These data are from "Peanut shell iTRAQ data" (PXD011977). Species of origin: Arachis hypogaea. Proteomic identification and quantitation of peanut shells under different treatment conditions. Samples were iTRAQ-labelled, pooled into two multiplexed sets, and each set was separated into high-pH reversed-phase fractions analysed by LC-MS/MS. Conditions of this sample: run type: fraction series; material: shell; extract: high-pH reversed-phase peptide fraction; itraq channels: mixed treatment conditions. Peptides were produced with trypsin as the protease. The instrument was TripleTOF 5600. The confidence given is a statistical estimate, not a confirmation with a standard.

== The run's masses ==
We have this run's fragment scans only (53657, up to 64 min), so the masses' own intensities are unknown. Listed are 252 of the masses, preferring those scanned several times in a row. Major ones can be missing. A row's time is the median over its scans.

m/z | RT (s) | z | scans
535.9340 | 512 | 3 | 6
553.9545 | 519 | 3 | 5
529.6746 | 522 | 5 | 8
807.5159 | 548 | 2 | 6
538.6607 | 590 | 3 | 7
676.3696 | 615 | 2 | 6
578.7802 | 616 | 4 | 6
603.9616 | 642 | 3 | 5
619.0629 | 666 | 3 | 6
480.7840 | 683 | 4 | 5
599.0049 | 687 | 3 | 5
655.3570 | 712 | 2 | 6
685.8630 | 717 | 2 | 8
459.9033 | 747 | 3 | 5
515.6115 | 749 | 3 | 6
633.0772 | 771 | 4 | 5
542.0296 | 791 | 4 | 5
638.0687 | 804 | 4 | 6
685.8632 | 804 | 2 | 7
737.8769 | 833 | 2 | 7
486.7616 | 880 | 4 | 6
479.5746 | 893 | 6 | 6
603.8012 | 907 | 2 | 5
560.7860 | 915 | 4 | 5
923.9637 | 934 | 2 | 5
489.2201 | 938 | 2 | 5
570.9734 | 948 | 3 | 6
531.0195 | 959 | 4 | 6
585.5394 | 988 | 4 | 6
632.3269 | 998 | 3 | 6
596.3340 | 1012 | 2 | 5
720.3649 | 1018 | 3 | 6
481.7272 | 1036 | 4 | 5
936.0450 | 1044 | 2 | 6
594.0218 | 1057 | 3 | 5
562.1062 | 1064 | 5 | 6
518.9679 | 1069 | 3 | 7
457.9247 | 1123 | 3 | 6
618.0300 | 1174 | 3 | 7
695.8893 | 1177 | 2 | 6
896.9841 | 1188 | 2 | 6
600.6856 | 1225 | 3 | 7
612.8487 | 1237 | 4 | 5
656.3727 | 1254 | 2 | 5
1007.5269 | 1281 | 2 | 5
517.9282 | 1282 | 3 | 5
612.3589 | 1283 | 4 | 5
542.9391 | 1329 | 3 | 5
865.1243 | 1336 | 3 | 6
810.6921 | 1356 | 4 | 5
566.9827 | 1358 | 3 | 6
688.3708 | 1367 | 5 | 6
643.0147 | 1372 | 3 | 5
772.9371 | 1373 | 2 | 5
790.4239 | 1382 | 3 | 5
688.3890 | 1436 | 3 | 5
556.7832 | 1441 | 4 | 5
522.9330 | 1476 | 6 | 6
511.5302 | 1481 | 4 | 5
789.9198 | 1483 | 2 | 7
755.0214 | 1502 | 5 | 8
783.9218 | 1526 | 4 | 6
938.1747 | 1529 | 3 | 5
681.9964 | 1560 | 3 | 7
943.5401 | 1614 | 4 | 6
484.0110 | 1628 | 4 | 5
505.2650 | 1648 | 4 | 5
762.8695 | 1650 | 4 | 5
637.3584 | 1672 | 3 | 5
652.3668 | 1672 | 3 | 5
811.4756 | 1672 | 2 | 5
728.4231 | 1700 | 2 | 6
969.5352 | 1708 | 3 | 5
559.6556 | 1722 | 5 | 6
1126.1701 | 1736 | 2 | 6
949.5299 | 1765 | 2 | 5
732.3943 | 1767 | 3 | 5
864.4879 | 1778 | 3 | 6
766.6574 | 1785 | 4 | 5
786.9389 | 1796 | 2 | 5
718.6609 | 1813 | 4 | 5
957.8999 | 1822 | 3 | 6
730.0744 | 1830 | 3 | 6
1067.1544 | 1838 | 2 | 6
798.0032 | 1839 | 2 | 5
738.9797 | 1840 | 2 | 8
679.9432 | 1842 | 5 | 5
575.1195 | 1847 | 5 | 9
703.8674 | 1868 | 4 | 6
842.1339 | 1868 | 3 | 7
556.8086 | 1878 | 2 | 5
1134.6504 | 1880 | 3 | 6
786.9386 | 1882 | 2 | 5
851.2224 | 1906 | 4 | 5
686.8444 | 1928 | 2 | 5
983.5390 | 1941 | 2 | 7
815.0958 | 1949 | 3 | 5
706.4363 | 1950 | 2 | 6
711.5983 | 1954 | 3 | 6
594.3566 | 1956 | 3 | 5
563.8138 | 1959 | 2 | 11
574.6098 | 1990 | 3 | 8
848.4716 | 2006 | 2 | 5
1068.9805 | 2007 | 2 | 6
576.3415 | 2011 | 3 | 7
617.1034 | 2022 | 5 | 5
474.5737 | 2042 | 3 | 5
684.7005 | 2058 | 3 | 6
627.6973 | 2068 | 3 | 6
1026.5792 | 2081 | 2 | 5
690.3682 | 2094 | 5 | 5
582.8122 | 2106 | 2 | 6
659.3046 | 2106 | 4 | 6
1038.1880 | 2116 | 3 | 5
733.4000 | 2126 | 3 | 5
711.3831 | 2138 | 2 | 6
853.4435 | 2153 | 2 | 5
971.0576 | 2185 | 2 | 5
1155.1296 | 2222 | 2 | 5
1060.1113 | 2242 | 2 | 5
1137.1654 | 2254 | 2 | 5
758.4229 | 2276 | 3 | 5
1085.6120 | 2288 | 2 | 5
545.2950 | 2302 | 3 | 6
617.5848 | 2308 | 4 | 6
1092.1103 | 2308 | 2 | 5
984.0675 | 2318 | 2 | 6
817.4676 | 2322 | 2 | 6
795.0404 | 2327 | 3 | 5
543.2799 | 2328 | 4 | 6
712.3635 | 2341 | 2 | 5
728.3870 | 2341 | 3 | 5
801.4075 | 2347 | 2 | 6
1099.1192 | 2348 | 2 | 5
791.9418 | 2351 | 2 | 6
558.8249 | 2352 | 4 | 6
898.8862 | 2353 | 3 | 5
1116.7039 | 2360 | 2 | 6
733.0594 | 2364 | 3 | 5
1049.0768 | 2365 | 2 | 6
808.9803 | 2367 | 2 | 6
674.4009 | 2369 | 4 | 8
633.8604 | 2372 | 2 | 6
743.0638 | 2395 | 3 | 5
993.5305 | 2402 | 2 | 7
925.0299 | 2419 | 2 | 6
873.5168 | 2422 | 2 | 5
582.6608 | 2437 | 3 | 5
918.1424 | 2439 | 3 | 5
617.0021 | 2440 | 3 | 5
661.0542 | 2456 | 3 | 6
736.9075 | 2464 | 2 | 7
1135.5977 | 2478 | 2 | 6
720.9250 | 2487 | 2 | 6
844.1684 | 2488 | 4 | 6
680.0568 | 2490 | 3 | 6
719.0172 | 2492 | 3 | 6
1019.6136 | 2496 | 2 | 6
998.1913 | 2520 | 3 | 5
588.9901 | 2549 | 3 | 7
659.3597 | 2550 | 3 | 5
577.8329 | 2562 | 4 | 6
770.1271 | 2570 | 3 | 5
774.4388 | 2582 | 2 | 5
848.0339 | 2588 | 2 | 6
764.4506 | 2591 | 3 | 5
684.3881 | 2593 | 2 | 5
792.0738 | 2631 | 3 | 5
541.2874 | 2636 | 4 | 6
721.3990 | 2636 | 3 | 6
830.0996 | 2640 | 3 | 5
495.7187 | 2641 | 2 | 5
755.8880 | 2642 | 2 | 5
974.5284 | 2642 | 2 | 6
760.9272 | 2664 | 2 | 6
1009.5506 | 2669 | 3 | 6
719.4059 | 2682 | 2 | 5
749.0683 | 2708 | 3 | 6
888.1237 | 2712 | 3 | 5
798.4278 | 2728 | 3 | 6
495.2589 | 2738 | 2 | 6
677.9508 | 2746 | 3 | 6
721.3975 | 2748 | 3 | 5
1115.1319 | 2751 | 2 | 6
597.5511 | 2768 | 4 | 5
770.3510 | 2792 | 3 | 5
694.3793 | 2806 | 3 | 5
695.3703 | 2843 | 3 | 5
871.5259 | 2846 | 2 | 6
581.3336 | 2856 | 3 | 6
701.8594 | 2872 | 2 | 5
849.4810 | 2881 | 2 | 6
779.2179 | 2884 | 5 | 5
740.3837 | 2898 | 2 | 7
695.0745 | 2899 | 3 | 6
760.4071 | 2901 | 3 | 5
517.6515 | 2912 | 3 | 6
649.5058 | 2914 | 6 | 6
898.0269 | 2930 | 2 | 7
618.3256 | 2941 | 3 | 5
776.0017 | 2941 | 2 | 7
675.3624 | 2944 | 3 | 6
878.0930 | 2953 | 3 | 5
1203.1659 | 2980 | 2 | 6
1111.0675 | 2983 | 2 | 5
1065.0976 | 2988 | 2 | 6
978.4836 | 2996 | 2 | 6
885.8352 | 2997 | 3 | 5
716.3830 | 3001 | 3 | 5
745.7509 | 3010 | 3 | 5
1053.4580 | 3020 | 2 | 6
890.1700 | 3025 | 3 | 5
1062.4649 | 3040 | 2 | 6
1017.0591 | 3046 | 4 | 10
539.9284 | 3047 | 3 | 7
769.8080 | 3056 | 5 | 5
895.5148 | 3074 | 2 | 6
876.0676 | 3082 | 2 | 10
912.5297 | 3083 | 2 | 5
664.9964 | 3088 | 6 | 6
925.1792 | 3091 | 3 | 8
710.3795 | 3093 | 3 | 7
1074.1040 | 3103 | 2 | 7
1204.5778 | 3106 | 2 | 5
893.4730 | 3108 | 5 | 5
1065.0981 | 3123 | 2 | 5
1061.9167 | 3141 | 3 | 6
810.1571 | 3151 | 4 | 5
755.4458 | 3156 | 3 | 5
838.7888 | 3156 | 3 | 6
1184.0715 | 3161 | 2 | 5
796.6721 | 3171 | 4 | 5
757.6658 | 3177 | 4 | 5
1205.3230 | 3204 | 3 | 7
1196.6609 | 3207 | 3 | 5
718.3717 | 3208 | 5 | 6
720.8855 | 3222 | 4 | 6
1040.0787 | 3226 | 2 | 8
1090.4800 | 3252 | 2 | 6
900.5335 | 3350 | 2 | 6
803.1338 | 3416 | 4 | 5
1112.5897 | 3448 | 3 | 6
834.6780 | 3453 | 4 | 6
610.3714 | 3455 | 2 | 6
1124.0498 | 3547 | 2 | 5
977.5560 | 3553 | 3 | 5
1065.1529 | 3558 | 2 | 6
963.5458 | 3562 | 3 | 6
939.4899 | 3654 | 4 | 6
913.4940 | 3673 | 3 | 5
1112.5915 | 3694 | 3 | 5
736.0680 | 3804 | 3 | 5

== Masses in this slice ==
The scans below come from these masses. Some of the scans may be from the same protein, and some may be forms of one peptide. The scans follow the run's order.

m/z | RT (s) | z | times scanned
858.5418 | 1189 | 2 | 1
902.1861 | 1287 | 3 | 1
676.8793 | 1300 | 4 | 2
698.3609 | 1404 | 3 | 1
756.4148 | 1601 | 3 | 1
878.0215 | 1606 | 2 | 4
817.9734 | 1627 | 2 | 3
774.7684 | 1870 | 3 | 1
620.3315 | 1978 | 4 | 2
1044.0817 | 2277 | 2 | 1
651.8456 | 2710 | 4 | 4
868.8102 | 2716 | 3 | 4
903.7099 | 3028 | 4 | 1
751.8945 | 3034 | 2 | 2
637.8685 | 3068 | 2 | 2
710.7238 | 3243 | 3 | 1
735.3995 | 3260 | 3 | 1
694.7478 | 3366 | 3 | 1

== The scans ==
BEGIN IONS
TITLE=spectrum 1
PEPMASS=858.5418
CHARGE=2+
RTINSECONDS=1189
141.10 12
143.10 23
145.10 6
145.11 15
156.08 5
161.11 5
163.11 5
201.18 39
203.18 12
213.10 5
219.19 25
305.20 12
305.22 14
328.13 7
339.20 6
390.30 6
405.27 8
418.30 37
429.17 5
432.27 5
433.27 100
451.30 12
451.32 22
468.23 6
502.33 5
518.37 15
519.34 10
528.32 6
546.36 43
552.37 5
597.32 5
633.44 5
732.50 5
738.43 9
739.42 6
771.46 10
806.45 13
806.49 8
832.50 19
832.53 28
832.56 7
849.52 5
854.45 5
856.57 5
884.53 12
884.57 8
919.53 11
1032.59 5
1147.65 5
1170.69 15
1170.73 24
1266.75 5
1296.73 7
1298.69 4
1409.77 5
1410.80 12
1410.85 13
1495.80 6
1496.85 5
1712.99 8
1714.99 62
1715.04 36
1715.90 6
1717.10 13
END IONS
Interpreted peaks: y_1 at 451.32, y_5 at 832.53, y_9 at 1170.73, b_1 at 433.27, b_2 at 546.36, b_5 at 771.46, y_10-NH3 at 1266.75, a_1 at 405.27, a_2 at 518.37, p-H2O^2+ at 849.52, int. IPAG at 339.20, cleaved tag at 305.22
Peptide candidates:
- (itraq8)-QIPAGIPGNLK(itraq8) - near certain, 99%

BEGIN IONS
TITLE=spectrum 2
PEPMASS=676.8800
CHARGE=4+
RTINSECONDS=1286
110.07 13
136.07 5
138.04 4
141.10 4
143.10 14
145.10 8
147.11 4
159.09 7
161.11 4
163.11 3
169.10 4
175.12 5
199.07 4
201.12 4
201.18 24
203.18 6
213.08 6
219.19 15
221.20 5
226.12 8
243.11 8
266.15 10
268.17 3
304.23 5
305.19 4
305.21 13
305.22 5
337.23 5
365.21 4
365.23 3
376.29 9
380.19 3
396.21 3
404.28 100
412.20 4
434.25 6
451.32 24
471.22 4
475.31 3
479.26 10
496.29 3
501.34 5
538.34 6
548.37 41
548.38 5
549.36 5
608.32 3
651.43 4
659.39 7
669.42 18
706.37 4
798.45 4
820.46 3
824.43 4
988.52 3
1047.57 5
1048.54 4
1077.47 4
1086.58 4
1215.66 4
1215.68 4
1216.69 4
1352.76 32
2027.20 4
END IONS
Interpreted peaks: y_1 at 451.32, y_2 at 548.37, y_7 at 1215.68, b_1 at 404.28, b_2 at 501.34, b_4 at 669.42, a_1 at 376.29, int. PA-CO at 141.10, int. PA at 169.10, int. PQ at 226.12, int. NQ at 243.11, int. PPA at 266.15, int. PAV at 268.17, int. ELH at 380.19, int. PQW at 412.20, int. NQVE at 471.22, imm H at 110.07, imm W at 159.09, y_7 isotope at 1216.69
Peptide candidates:
- (itraq8)-VPPAVNQVELHPQWQQPK(itraq8) selected as M+1 - toss-up, 45%
- (itraq8)-VPPAVN(deam)QVELHPQWQQPK(itraq8) - long shot, 30%
- (itraq8)-VPPAVNQ(deam)VELHPQWQQPK(itraq8) - long shot, 5%

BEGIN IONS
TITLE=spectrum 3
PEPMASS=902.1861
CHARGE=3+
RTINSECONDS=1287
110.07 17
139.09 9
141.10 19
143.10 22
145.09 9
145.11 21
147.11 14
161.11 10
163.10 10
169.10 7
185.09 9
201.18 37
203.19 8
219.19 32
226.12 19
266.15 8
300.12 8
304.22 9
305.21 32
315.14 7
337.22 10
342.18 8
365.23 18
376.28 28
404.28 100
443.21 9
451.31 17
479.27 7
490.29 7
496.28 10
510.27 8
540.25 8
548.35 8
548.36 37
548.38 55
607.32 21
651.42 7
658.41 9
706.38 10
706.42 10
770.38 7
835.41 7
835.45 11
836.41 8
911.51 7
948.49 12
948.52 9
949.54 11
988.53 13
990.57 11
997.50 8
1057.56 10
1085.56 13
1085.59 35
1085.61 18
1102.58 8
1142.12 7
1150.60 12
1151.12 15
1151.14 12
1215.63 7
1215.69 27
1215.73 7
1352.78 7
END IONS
Interpreted peaks: y_1 at 451.31, y_2 at 548.38, y_5 at 990.57, y_7 at 1215.69, y_12^2+ at 911.51, y_16^2+ at 1102.58, y_17^2+ at 1151.12, b_1 at 404.28, b_10 at 1352.78, y_17-H2O^2+ at 1142.12, b_4-H2O at 651.42, a_1 at 376.28, imm H at 110.07, cleaved tag at 305.21
Peptide candidates:
- (itraq8)-VPPAVN(deam)QVELHPQWQQPK(itraq8) - toss-up, 50%

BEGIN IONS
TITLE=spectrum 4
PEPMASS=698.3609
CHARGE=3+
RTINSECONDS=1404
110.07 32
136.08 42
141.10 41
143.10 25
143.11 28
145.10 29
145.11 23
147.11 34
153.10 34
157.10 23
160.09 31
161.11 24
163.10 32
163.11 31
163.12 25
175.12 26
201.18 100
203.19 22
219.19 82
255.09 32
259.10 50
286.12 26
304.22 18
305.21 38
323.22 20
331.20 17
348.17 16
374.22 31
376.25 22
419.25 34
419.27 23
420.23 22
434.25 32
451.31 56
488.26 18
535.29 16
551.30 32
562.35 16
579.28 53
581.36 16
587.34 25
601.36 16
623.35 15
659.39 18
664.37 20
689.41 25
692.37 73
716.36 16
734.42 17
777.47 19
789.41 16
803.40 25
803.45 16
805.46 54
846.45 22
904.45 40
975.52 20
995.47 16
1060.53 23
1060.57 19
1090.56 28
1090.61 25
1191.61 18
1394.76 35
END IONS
Interpreted peaks: y_1 at 175.12, y_3 at 374.22, y_6 at 716.36, y_7 at 803.40, y_8 at 904.45, y_10 at 1060.53, b_1 at 419.25, b_2 at 579.28, b_3 at 692.37, b_4 at 805.46, b_7 at 1090.56, a_2 at 551.30, a_3 at 664.37, int. PMG at 286.12, cleaved tag at 305.21
Peptide candidates:
- (itraq8)-NC(cam)LLPMGVTSENVAQR - near certain, 99%

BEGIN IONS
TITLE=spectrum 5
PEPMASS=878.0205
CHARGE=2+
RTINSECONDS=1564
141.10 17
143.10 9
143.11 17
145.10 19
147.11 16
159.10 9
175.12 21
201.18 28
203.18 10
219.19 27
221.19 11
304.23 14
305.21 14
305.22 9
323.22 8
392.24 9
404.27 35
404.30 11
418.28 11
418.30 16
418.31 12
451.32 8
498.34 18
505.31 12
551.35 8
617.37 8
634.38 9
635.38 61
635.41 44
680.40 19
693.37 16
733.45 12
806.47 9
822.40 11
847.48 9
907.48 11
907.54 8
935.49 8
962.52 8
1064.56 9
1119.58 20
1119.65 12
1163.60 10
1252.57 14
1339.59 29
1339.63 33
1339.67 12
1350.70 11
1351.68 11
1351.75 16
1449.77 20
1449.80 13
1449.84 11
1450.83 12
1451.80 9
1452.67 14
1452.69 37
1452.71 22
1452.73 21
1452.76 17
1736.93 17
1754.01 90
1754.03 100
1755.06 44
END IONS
Interpreted peaks: y_1 at 451.32, b_1 at 392.24, b_3 at 634.38, b_4 at 733.45
Peptide candidates:
- (itraq8)-SLEVIWQGSK(itraq8) - toss-up, 55%

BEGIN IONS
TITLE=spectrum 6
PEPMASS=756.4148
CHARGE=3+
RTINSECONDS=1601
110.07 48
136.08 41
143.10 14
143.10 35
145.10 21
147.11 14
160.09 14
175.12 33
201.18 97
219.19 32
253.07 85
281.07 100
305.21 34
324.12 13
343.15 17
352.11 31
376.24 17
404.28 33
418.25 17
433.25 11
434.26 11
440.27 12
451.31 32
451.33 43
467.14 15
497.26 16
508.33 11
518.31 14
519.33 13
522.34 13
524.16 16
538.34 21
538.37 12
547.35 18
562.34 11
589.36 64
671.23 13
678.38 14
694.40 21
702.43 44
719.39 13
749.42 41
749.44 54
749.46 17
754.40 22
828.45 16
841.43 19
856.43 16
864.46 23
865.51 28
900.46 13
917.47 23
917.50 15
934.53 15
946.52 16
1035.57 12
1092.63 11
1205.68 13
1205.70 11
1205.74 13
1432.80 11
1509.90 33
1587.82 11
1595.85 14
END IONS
Interpreted peaks: y_1 at 451.33, y_2 at 538.34, y_5 at 917.50, b_1 at 404.28, b_3 at 589.36, b_4 at 702.43, b_5 at 865.51, y_5-NH3 at 900.46, b_6-H2O at 934.53, b_7-H2O at 1035.57, imm Y at 136.08
Peptide candidates:
- (itraq8)-VNALYSTPSIYTDSK(itraq8) - very likely, 85%

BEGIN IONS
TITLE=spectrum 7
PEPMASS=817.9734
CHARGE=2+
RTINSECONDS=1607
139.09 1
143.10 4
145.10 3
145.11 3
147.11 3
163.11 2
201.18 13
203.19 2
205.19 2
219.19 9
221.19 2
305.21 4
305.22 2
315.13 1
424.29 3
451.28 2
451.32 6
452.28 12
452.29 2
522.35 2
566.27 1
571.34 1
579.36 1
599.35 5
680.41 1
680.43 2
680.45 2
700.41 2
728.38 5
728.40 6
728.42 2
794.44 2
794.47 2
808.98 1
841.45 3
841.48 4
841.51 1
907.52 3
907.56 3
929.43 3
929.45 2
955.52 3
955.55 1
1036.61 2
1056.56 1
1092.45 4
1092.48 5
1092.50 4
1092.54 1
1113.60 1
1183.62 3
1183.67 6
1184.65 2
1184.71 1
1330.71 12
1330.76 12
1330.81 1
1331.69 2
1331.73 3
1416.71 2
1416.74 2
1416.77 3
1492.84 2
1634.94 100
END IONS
Interpreted peaks: y_1 at 451.32, y_2 at 522.35, y_4 at 680.43, y_5 at 794.47, y_6 at 907.56, y_7 at 1036.61, y_8 at 1183.67, b_1 at 452.28, b_2 at 599.35, b_3 at 728.40, b_4 at 841.48, b_5 at 955.52, b_6 at 1056.56, b_7 at 1113.60, a_1 at 424.29, a_3 at 700.41, p-H2O^2+ at 808.98, p at 1634.94
Peptide candidates:
- (itraq8)-FFELNTGAK(itraq8) - near certain, 99%

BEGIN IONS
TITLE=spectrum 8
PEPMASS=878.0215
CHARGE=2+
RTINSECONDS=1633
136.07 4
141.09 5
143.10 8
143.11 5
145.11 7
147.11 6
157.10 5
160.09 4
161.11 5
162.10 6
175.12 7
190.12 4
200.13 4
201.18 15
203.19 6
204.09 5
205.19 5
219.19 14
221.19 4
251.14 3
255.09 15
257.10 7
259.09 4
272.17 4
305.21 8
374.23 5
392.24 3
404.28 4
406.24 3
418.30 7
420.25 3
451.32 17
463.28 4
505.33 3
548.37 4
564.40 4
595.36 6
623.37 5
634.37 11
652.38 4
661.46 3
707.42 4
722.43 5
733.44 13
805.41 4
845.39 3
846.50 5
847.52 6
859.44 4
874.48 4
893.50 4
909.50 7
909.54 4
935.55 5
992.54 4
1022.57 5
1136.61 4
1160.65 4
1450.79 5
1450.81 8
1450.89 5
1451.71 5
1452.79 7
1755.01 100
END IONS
Interpreted peaks: y_1 at 451.32, y_3 at 595.36, y_5 at 909.50, b_1 at 392.24, b_2 at 505.33, b_3 at 634.37, b_4 at 733.44, b_7 at 1160.65, p at 1755.01, cleaved tag at 305.21
Peptide candidates:
- (itraq8)-SLEVIWQGSK(itraq8) - very likely, 90%

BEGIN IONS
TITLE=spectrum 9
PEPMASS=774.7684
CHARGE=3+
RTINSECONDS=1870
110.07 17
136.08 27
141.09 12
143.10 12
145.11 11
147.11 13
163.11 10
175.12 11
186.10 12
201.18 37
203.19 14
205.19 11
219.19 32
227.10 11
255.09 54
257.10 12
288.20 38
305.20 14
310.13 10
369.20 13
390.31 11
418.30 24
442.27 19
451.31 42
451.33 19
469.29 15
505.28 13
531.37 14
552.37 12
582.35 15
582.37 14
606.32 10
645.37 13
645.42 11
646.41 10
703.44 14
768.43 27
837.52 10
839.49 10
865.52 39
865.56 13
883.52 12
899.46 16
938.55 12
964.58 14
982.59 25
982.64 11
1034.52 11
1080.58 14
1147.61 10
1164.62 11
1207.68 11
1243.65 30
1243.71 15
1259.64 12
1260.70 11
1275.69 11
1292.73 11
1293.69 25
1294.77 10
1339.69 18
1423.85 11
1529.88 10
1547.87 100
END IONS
Interpreted peaks: y_1 at 451.31, y_2 at 582.35, y_4 at 768.43, y_5 at 899.46, y_9 at 1339.69, b_1 at 418.30, b_2 at 531.37, b_3 at 645.42, b_5 at 883.52, b_5^2+ at 442.27, b_6 at 982.59, b_5-H2O at 865.52, b_6-H2O at 964.58, b_9-NH3 at 1292.73, a_1 at 390.31, imm H at 110.07
Peptide candidates:
- (itraq8)-IINHTVPETLMADMK(itraq8) selected as M+1 - near certain, 99%

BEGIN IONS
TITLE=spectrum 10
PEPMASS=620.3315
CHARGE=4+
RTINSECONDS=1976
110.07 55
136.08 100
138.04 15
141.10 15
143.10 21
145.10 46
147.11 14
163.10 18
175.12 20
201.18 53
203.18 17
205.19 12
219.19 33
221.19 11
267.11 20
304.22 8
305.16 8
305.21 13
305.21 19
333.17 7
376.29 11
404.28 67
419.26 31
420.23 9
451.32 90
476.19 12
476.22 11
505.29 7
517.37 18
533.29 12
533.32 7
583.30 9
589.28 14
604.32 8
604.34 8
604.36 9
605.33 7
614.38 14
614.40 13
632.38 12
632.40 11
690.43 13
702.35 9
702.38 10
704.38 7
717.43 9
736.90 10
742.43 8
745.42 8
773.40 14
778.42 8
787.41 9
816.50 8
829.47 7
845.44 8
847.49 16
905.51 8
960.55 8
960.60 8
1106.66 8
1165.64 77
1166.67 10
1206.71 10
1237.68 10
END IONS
Interpreted peaks: y_1 at 451.32, y_2 at 614.38, y_4 at 742.43, y_5 at 905.51, b_1 at 404.28, b_2 at 517.37, b_3 at 632.40, b_6 at 847.49, b_7 at 960.55, b_9 at 1206.71, b_11^2+ at 736.90, b_12^2+ at 787.41, b_6-H2O at 829.47, b_12-H2O^2+ at 778.42, a_1 at 376.29, imm H at 110.07, imm Y at 136.08, cleaved tag at 305.21
Peptide candidates:
- (itraq8)-VIDGTGLFVHETYGAYK(itraq8) - near certain, 99%

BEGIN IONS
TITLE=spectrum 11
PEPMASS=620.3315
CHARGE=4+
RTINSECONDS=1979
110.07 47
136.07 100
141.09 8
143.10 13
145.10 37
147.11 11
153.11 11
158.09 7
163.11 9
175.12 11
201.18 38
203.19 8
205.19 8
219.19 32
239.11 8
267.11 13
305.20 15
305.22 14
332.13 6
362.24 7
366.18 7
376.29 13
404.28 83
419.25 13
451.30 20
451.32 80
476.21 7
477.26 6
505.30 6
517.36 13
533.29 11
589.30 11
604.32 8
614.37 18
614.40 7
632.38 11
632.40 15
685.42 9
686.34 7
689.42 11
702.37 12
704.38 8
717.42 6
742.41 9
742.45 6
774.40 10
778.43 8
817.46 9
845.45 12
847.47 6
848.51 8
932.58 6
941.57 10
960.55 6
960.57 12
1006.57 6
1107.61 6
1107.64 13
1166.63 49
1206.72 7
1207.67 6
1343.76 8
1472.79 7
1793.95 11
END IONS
Same precursor as scan 10 and at about the same time. The peaks in common include scan 10's b_1, b_2, b_3, b_7, b_9, y_1 and y_2.
Interpreted peaks: y_1 at 451.32, y_2 at 614.37, y_3 at 685.42, y_4 at 742.45, y_6 at 1006.57, b_1 at 404.28, b_2 at 517.36, b_3 at 632.40, b_4 at 689.42, b_7 at 960.57, b_8 at 1107.64, b_9 at 1206.72, b_10 at 1343.76, b_11 at 1472.79, b_14 at 1793.95, b_12-H2O^2+ at 778.43, a_1 at 376.29, a_7 at 932.58, imm H at 110.07, imm Y at 136.07
Peptide candidates:
- (itraq8)-VIDGTGLFVHETYGAYK(itraq8) - near certain, 99%

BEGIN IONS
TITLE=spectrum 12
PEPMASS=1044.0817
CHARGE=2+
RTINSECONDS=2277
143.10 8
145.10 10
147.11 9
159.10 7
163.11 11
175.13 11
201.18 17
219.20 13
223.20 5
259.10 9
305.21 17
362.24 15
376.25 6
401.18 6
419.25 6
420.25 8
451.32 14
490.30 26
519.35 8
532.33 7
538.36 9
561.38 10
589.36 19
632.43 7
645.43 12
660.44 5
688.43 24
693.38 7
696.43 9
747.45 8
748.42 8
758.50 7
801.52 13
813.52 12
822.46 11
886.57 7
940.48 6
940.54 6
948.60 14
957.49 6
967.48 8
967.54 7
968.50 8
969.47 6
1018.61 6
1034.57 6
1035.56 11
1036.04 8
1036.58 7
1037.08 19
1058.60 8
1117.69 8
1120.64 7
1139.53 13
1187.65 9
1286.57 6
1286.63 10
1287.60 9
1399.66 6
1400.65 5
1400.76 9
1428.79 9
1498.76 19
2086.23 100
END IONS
Interpreted peaks: y_8 at 967.48, y_10 at 1139.53, y_12 at 1399.66, y_13 at 1498.76, b_2 at 490.30, b_3 at 589.36, b_4 at 688.43, b_5 at 801.52, b_6 at 948.60, b_8 at 1120.64, a_3 at 561.38, a_4 at 660.44, p-NH3^2+ at 1035.56, cleaved tag at 305.21
Peptide candidates:
- (itraq8)-GQVVLFGDSITEQSFR - very likely, 90%
Likely interfering peptide: (itraq8)-TILDGTLVFDAANK(itraq8) [z=2] - y_1 at 451.32, b_2 at 519.35, b_3 at 632.43, y_5 at 822.46, b_7 at 1018.61, b_8 at 1117.69

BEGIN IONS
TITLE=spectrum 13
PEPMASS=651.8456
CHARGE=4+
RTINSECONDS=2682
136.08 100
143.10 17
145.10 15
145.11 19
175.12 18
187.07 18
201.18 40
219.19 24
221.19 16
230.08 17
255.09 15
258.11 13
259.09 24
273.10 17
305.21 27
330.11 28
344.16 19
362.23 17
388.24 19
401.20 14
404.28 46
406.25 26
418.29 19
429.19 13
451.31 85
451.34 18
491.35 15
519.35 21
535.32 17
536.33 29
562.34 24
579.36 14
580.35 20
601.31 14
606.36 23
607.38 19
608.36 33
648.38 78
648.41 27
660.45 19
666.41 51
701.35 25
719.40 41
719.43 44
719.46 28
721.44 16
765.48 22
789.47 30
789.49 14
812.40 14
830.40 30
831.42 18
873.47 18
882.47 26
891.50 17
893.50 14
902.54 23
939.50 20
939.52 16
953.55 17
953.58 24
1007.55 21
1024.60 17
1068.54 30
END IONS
Interpreted peaks: y_1 at 451.31, y_2 at 579.36, y_3 at 666.41, y_4 at 765.48, y_6 at 953.55, y_7 at 1024.60, b_1 at 406.25, b_2 at 519.35, b_3 at 648.38, b_4 at 719.43, b_5 at 882.47, b_6 at 939.50, b_7 at 1068.54, y_2-NH3 at 562.34, y_3-H2O at 648.41, y_7-NH3 at 1007.55, a_2 at 491.35, int. DLAT at 401.20, imm Y at 136.08, cleaved tag at 305.21
Peptide candidates:
- (itraq8)-TIEAYGEAVNDLATSVSQK(itraq8) - near certain, 99%

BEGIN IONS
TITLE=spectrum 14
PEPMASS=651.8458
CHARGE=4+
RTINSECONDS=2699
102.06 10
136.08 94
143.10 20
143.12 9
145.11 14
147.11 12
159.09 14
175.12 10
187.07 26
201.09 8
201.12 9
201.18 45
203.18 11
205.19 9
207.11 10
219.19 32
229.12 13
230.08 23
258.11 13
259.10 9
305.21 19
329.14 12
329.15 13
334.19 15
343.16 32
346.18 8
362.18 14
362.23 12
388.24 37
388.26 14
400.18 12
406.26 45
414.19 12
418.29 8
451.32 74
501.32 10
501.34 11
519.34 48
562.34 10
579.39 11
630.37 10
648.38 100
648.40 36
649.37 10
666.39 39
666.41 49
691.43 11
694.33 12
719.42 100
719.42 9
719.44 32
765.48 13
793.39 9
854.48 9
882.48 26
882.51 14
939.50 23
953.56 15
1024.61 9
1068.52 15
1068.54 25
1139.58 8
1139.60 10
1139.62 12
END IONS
The same precursor as scan 13 and at about the same time. The peaks in common include scan 13's b_5, b_6, b_7, y_1, y_3, y_4, y_6 and y_7.
Interpreted peaks: y_1 at 451.32, y_2 at 579.39, y_3 at 666.41, y_4 at 765.48, y_6 at 953.56, y_7 at 1024.61, b_1 at 406.26, b_2 at 519.34, b_3 at 648.38, b_4 at 719.42, b_5 at 882.48, b_6 at 939.50, b_7 at 1068.54, b_8 at 1139.60, y_2-NH3 at 562.34, y_3-H2O at 648.40, y_3-NH3 at 649.37, b_2-H2O at 501.34, b_3-H2O at 630.37, int. GE at 187.07, int. EA at 201.09, int. DL-CO at 201.12, int. DL at 229.12, int. ND at 230.08, int. GEA at 258.11, int. NDL at 343.16, int. AVND at 400.18, int. EAVN at 414.19, imm E at 102.06, imm Y at 136.08, cleaved tag at 305.21
Peptide candidates:
- (itraq8)-TIEAYGEAVNDLATSVSQK(itraq8) - near certain, 99%

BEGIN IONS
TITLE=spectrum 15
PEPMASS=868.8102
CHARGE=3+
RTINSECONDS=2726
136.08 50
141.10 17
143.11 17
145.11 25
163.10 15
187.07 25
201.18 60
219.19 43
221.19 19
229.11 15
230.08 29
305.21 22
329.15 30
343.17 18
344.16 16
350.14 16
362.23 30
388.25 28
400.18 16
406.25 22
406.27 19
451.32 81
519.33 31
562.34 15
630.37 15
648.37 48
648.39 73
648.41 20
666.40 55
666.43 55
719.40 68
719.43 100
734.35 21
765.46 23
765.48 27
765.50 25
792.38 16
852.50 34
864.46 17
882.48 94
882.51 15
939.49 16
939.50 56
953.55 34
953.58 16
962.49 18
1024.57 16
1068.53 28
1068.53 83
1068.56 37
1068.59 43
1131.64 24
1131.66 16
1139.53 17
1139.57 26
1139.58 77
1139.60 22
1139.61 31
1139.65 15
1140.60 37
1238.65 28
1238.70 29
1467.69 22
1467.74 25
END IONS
Same neutral mass as scan 14, in a different charge state and at about the same time. Shared peaks include that scan's b_5, b_6, b_7, b_8, y_1, y_3, y_4 and y_6.
Interpreted peaks: y_1 at 451.32, y_3 at 666.40, y_4 at 765.48, y_5 at 852.50, y_6 at 953.55, b_1 at 406.27, b_3 at 648.39, b_4 at 719.43, b_5 at 882.48, b_6 at 939.50, b_7 at 1068.56, b_8 at 1139.58, b_9 at 1238.65, b_11 at 1467.74, y_2-NH3 at 562.34, b_3-H2O at 630.37, b_5-H2O at 864.46, int. ND at 230.08, int. YGE at 350.14, imm Y at 136.08
Peptide candidates:
- (itraq8)-TIEAYGEAVNDLATSVSQK(itraq8) - near certain, 99%

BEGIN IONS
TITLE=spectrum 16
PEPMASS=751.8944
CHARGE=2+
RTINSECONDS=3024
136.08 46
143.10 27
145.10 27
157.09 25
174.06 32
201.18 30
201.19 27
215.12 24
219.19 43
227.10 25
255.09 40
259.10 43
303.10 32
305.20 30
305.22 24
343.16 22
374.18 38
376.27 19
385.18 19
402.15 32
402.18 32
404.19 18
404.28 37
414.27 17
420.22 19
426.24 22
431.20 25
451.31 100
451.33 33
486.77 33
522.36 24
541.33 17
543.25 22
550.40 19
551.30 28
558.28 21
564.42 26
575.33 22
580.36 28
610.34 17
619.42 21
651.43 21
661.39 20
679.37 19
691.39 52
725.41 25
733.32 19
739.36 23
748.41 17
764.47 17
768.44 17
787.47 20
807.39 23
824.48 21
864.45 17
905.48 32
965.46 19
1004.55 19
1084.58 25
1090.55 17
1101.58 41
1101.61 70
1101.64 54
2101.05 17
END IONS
Interpreted peaks: y_5 at 691.39, y_7 at 905.48, y_8 at 1004.55, y_9 at 1101.61, y_9^2+ at 551.30, b_1 at 174.06, b_2 at 303.10, y_9-NH3 at 1084.58, a_3 at 374.18, int. FQQ at 404.19
Peptide candidates:
- (ac)-MEVPVVDFQQLR - near certain, 99%

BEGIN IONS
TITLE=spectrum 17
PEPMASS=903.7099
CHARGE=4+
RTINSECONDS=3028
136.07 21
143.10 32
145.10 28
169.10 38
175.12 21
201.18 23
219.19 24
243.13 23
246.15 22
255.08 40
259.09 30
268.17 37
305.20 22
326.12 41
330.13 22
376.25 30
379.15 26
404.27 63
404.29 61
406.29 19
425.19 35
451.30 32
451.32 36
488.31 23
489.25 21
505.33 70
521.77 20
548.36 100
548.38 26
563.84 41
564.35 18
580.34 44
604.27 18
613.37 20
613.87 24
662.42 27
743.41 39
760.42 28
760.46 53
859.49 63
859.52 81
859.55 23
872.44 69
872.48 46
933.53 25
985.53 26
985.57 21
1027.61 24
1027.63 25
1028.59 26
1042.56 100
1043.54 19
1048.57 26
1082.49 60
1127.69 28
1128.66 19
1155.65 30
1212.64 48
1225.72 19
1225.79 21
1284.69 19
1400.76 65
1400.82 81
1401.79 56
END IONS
Interpreted peaks: y_1 at 451.32, y_2 at 548.36, y_3 at 662.42, y_6 at 933.53, y_7 at 1048.57, b_1 at 376.25, b_3 at 580.34, b_4 at 743.41, b_5 at 872.44, b_6 at 985.53, b_7 at 1042.56, b_8 at 1155.65, y_5-NH3 at 859.49, imm Y at 136.07
Peptide candidates:
- (itraq8)-AGFYEIGIGAGLESMSTNAM(ox)GWDGDVNPK(itraq8) - toss-up, 45%
- (itraq8)-AGFYEIGIGAGLESM(ox)STNAMGWDGDVNPK(itraq8) - toss-up, 40%
The site of the modification is ambiguous.

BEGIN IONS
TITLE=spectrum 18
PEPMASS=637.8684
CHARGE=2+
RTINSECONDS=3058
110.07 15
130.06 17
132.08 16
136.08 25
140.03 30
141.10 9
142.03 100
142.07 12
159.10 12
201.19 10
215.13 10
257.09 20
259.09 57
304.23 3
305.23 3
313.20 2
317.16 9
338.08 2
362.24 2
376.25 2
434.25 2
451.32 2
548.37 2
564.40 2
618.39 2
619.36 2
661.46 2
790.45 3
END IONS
Interpreted peaks: none
Peptide candidates: unidentified

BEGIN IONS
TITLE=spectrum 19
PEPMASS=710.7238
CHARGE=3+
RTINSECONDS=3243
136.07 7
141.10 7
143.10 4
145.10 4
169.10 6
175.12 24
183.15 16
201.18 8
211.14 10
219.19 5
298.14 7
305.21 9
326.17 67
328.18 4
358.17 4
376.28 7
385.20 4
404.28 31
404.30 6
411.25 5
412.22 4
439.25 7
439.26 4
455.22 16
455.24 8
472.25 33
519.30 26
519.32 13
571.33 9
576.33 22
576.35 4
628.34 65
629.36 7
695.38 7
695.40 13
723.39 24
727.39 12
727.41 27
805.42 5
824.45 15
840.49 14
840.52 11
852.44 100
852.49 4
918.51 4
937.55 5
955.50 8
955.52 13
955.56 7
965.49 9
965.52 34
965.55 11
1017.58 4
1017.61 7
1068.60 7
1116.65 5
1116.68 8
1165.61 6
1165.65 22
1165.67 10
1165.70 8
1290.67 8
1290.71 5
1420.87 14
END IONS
Interpreted peaks: y_1 at 175.12, y_4 at 472.25, y_6 at 628.34, y_7 at 727.41, y_8 at 840.49, y_9 at 955.52, y_10 at 1068.60, y_11 at 1165.65, b_1 at 404.28, b_2 at 519.30, b_3 at 576.33, b_4 at 723.39, b_5 at 852.44, b_6 at 965.52, b_9 at 1290.67, y_3-NH3 at 358.17, y_4-NH3 at 455.22, y_13-H2O^2+ at 695.40, a_1 at 376.28, int. PA-CO at 141.10, int. PA at 169.10, int. IP-CO at 183.15, int. IP at 211.14, int. PLD at 326.17, int. DLV at 328.18, int. DLVG at 385.20, int. IPLD at 439.25, cleaved tag at 305.21
Peptide candidates:
- (itraq8)-VDGFEIPLDLVGVPAER - near certain, 99%

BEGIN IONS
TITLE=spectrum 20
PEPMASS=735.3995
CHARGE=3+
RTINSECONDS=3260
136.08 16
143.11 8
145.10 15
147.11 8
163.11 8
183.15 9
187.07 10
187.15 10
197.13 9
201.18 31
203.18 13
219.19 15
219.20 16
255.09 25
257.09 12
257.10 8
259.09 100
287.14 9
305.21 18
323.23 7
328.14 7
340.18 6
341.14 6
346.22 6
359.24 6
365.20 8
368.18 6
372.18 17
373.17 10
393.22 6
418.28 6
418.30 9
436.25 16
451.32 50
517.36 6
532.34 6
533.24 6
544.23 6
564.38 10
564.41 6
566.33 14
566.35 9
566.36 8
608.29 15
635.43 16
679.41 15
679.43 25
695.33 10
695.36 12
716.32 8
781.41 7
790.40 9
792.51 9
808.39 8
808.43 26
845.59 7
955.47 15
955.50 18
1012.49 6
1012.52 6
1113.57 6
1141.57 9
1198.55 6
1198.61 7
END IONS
Interpreted peaks: y_1 at 451.32, y_2 at 566.35, y_3 at 679.43, y_4 at 792.51, y_7^2+ at 532.34, b_1 at 436.25, b_3 at 608.29, b_4 at 695.33, b_5 at 808.43, b_6 at 955.50, b_7 at 1012.52, b_8 at 1141.57, b_5-H2O at 790.40
Peptide candidates:
- (itraq8)-MGDSLFGEGLTLLDK(itraq8) - near certain, 99%

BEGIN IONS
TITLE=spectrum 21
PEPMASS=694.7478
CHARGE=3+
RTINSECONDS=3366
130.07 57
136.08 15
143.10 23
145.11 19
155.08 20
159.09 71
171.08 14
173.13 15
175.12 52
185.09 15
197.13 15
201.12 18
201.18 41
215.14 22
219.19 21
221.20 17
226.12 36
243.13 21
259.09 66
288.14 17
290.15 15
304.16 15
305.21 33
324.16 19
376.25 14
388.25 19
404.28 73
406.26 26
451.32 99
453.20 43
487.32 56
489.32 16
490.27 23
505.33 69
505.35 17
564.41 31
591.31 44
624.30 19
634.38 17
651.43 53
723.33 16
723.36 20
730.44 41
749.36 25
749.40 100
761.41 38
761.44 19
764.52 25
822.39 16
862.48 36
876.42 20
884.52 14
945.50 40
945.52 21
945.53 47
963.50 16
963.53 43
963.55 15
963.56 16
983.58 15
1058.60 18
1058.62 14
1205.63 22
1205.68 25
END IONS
Interpreted peaks: y_1 at 451.32, y_2 at 564.41, y_3 at 651.43, y_4 at 764.52, b_1 at 406.26, b_2 at 505.33, b_3 at 634.38, b_4 at 749.40, b_5 at 862.48, b_6 at 963.53, b_2-H2O at 487.32, b_6-H2O at 945.52, b_7-H2O at 1058.60, cleaved tag at 305.21
Peptide candidates:
- (itraq8)-TVEDLTIELISLK(itraq8) - near certain, 99%

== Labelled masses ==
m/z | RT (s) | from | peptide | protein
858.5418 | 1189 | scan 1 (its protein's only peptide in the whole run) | (itraq8)-QIPAGIPGNLK(itraq8) | Protein SPIRAL1-like (A0A444X8P6) (rests on one peptide)
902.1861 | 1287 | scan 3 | (itraq8)-VPPAVN(deam)QVELHPQWQQPK(itraq8) (uncertain) | NADP-dependent oxidoreductase domain-containing protein (A0A445AJC3), if the peptide is right
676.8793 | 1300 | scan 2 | (itraq8)-VPPAVNQVELHPQWQQPK(itraq8) selected as M+1 (only a guess) | NADP-dependent oxidoreductase domain-containing protein (A0A445AJC3), if the peptide is right
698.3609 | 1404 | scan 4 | (itraq8)-NC(cam)LLPMGVTSENVAQR | PKT
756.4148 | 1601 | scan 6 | (itraq8)-VNALYSTPSIYTDSK(itraq8) | a variant or close relative of Alpha-mannosidase (A0A444XWI3)
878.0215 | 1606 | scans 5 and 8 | (itraq8)-SLEVIWQGSK(itraq8) | a variant or close relative of Alpha-mannosidase (A0A444XWI3)
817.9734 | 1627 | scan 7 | (itraq8)-FFELNTGAK(itraq8) | NADP-dependent oxidoreductase domain-containing protein (A0A445AJC3)
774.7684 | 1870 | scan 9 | (itraq8)-IINHTVPETLMADMK(itraq8) selected as M+1 | 2-oxoglutarate-dependent dioxygenase DAO (A0A445ECP4)
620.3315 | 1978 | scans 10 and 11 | (itraq8)-VIDGTGLFVHETYGAYK(itraq8) | NADP-dependent oxidoreductase domain-containing protein (A0A445AJC3)
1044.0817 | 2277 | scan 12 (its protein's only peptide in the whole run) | (itraq8)-GQVVLFGDSITEQSFR | SGNH hydrolase-type esterase domain-containing protein (A0A445EQ54) (rests on one peptide)
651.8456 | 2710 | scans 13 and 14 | (itraq8)-TIEAYGEAVNDLATSVSQK(itraq8) | 2-oxoglutarate-dependent dioxygenase DAO (A0A445ECP4)
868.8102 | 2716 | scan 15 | (itraq8)-TIEAYGEAVNDLATSVSQK(itraq8) | 2-oxoglutarate-dependent dioxygenase DAO (A0A445ECP4)
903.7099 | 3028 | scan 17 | (itraq8)-AGFYEIGIGAGLESMSTNAM(ox)GWDGDVNPK(itraq8) (site uncertain) | PKT
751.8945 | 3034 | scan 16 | (ac)-MEVPVVDFQQLR | 2-oxoglutarate-dependent dioxygenase DAO (A0A445ECP4)
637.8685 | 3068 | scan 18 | no label | -
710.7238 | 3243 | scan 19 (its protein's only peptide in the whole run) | (itraq8)-VDGFEIPLDLVGVPAER | NAD-dependent epimerase/dehydratase domain-containing protein (A0A444WVP5) (rests on one peptide)
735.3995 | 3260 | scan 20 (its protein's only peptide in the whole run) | (itraq8)-MGDSLFGEGLTLLDK(itraq8) | non-specific serine/threonine protein kinase (A0A444YXC0) (rests on one peptide)
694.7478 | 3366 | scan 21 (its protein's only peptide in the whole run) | (itraq8)-TVEDLTIELISLK(itraq8) | Protein WEAK CHLOROPLAST MOVEMENT UNDER BLUE LIGHT 1 (A0A445BS41) (rests on one peptide)

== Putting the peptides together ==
- Scans 4 and 17: 2 peptides of acetyl-CoA C-acyltransferase (PKT, A0A0R4UXQ1). These scans cover residues 155-183 and 192-207 of its 463 residues.
- Scans 6 and 8: 2 peptides of Alpha-mannosidase (Ahy_B08g089041, A0A444XWI3) or of its close relatives. Scan 5 may belong here too.
- Scans 7, 10 and 11: 2 peptides of NADP-dependent oxidoreductase domain-containing protein (Ahy_B02g060791, A0A445AJC3). These scans cover residues 7-15 and 303-319 of its 328 residues. Scans 2 and 3 may belong here too.
- Scans 9, 13, 14, 15 and 16: 3 peptides of 2-oxoglutarate-dependent dioxygenase DAO (Ahy_A02g007594, A0A445ECP4). These scans cover residues 18-29, 50-64 and 131-149 of its 315 residues.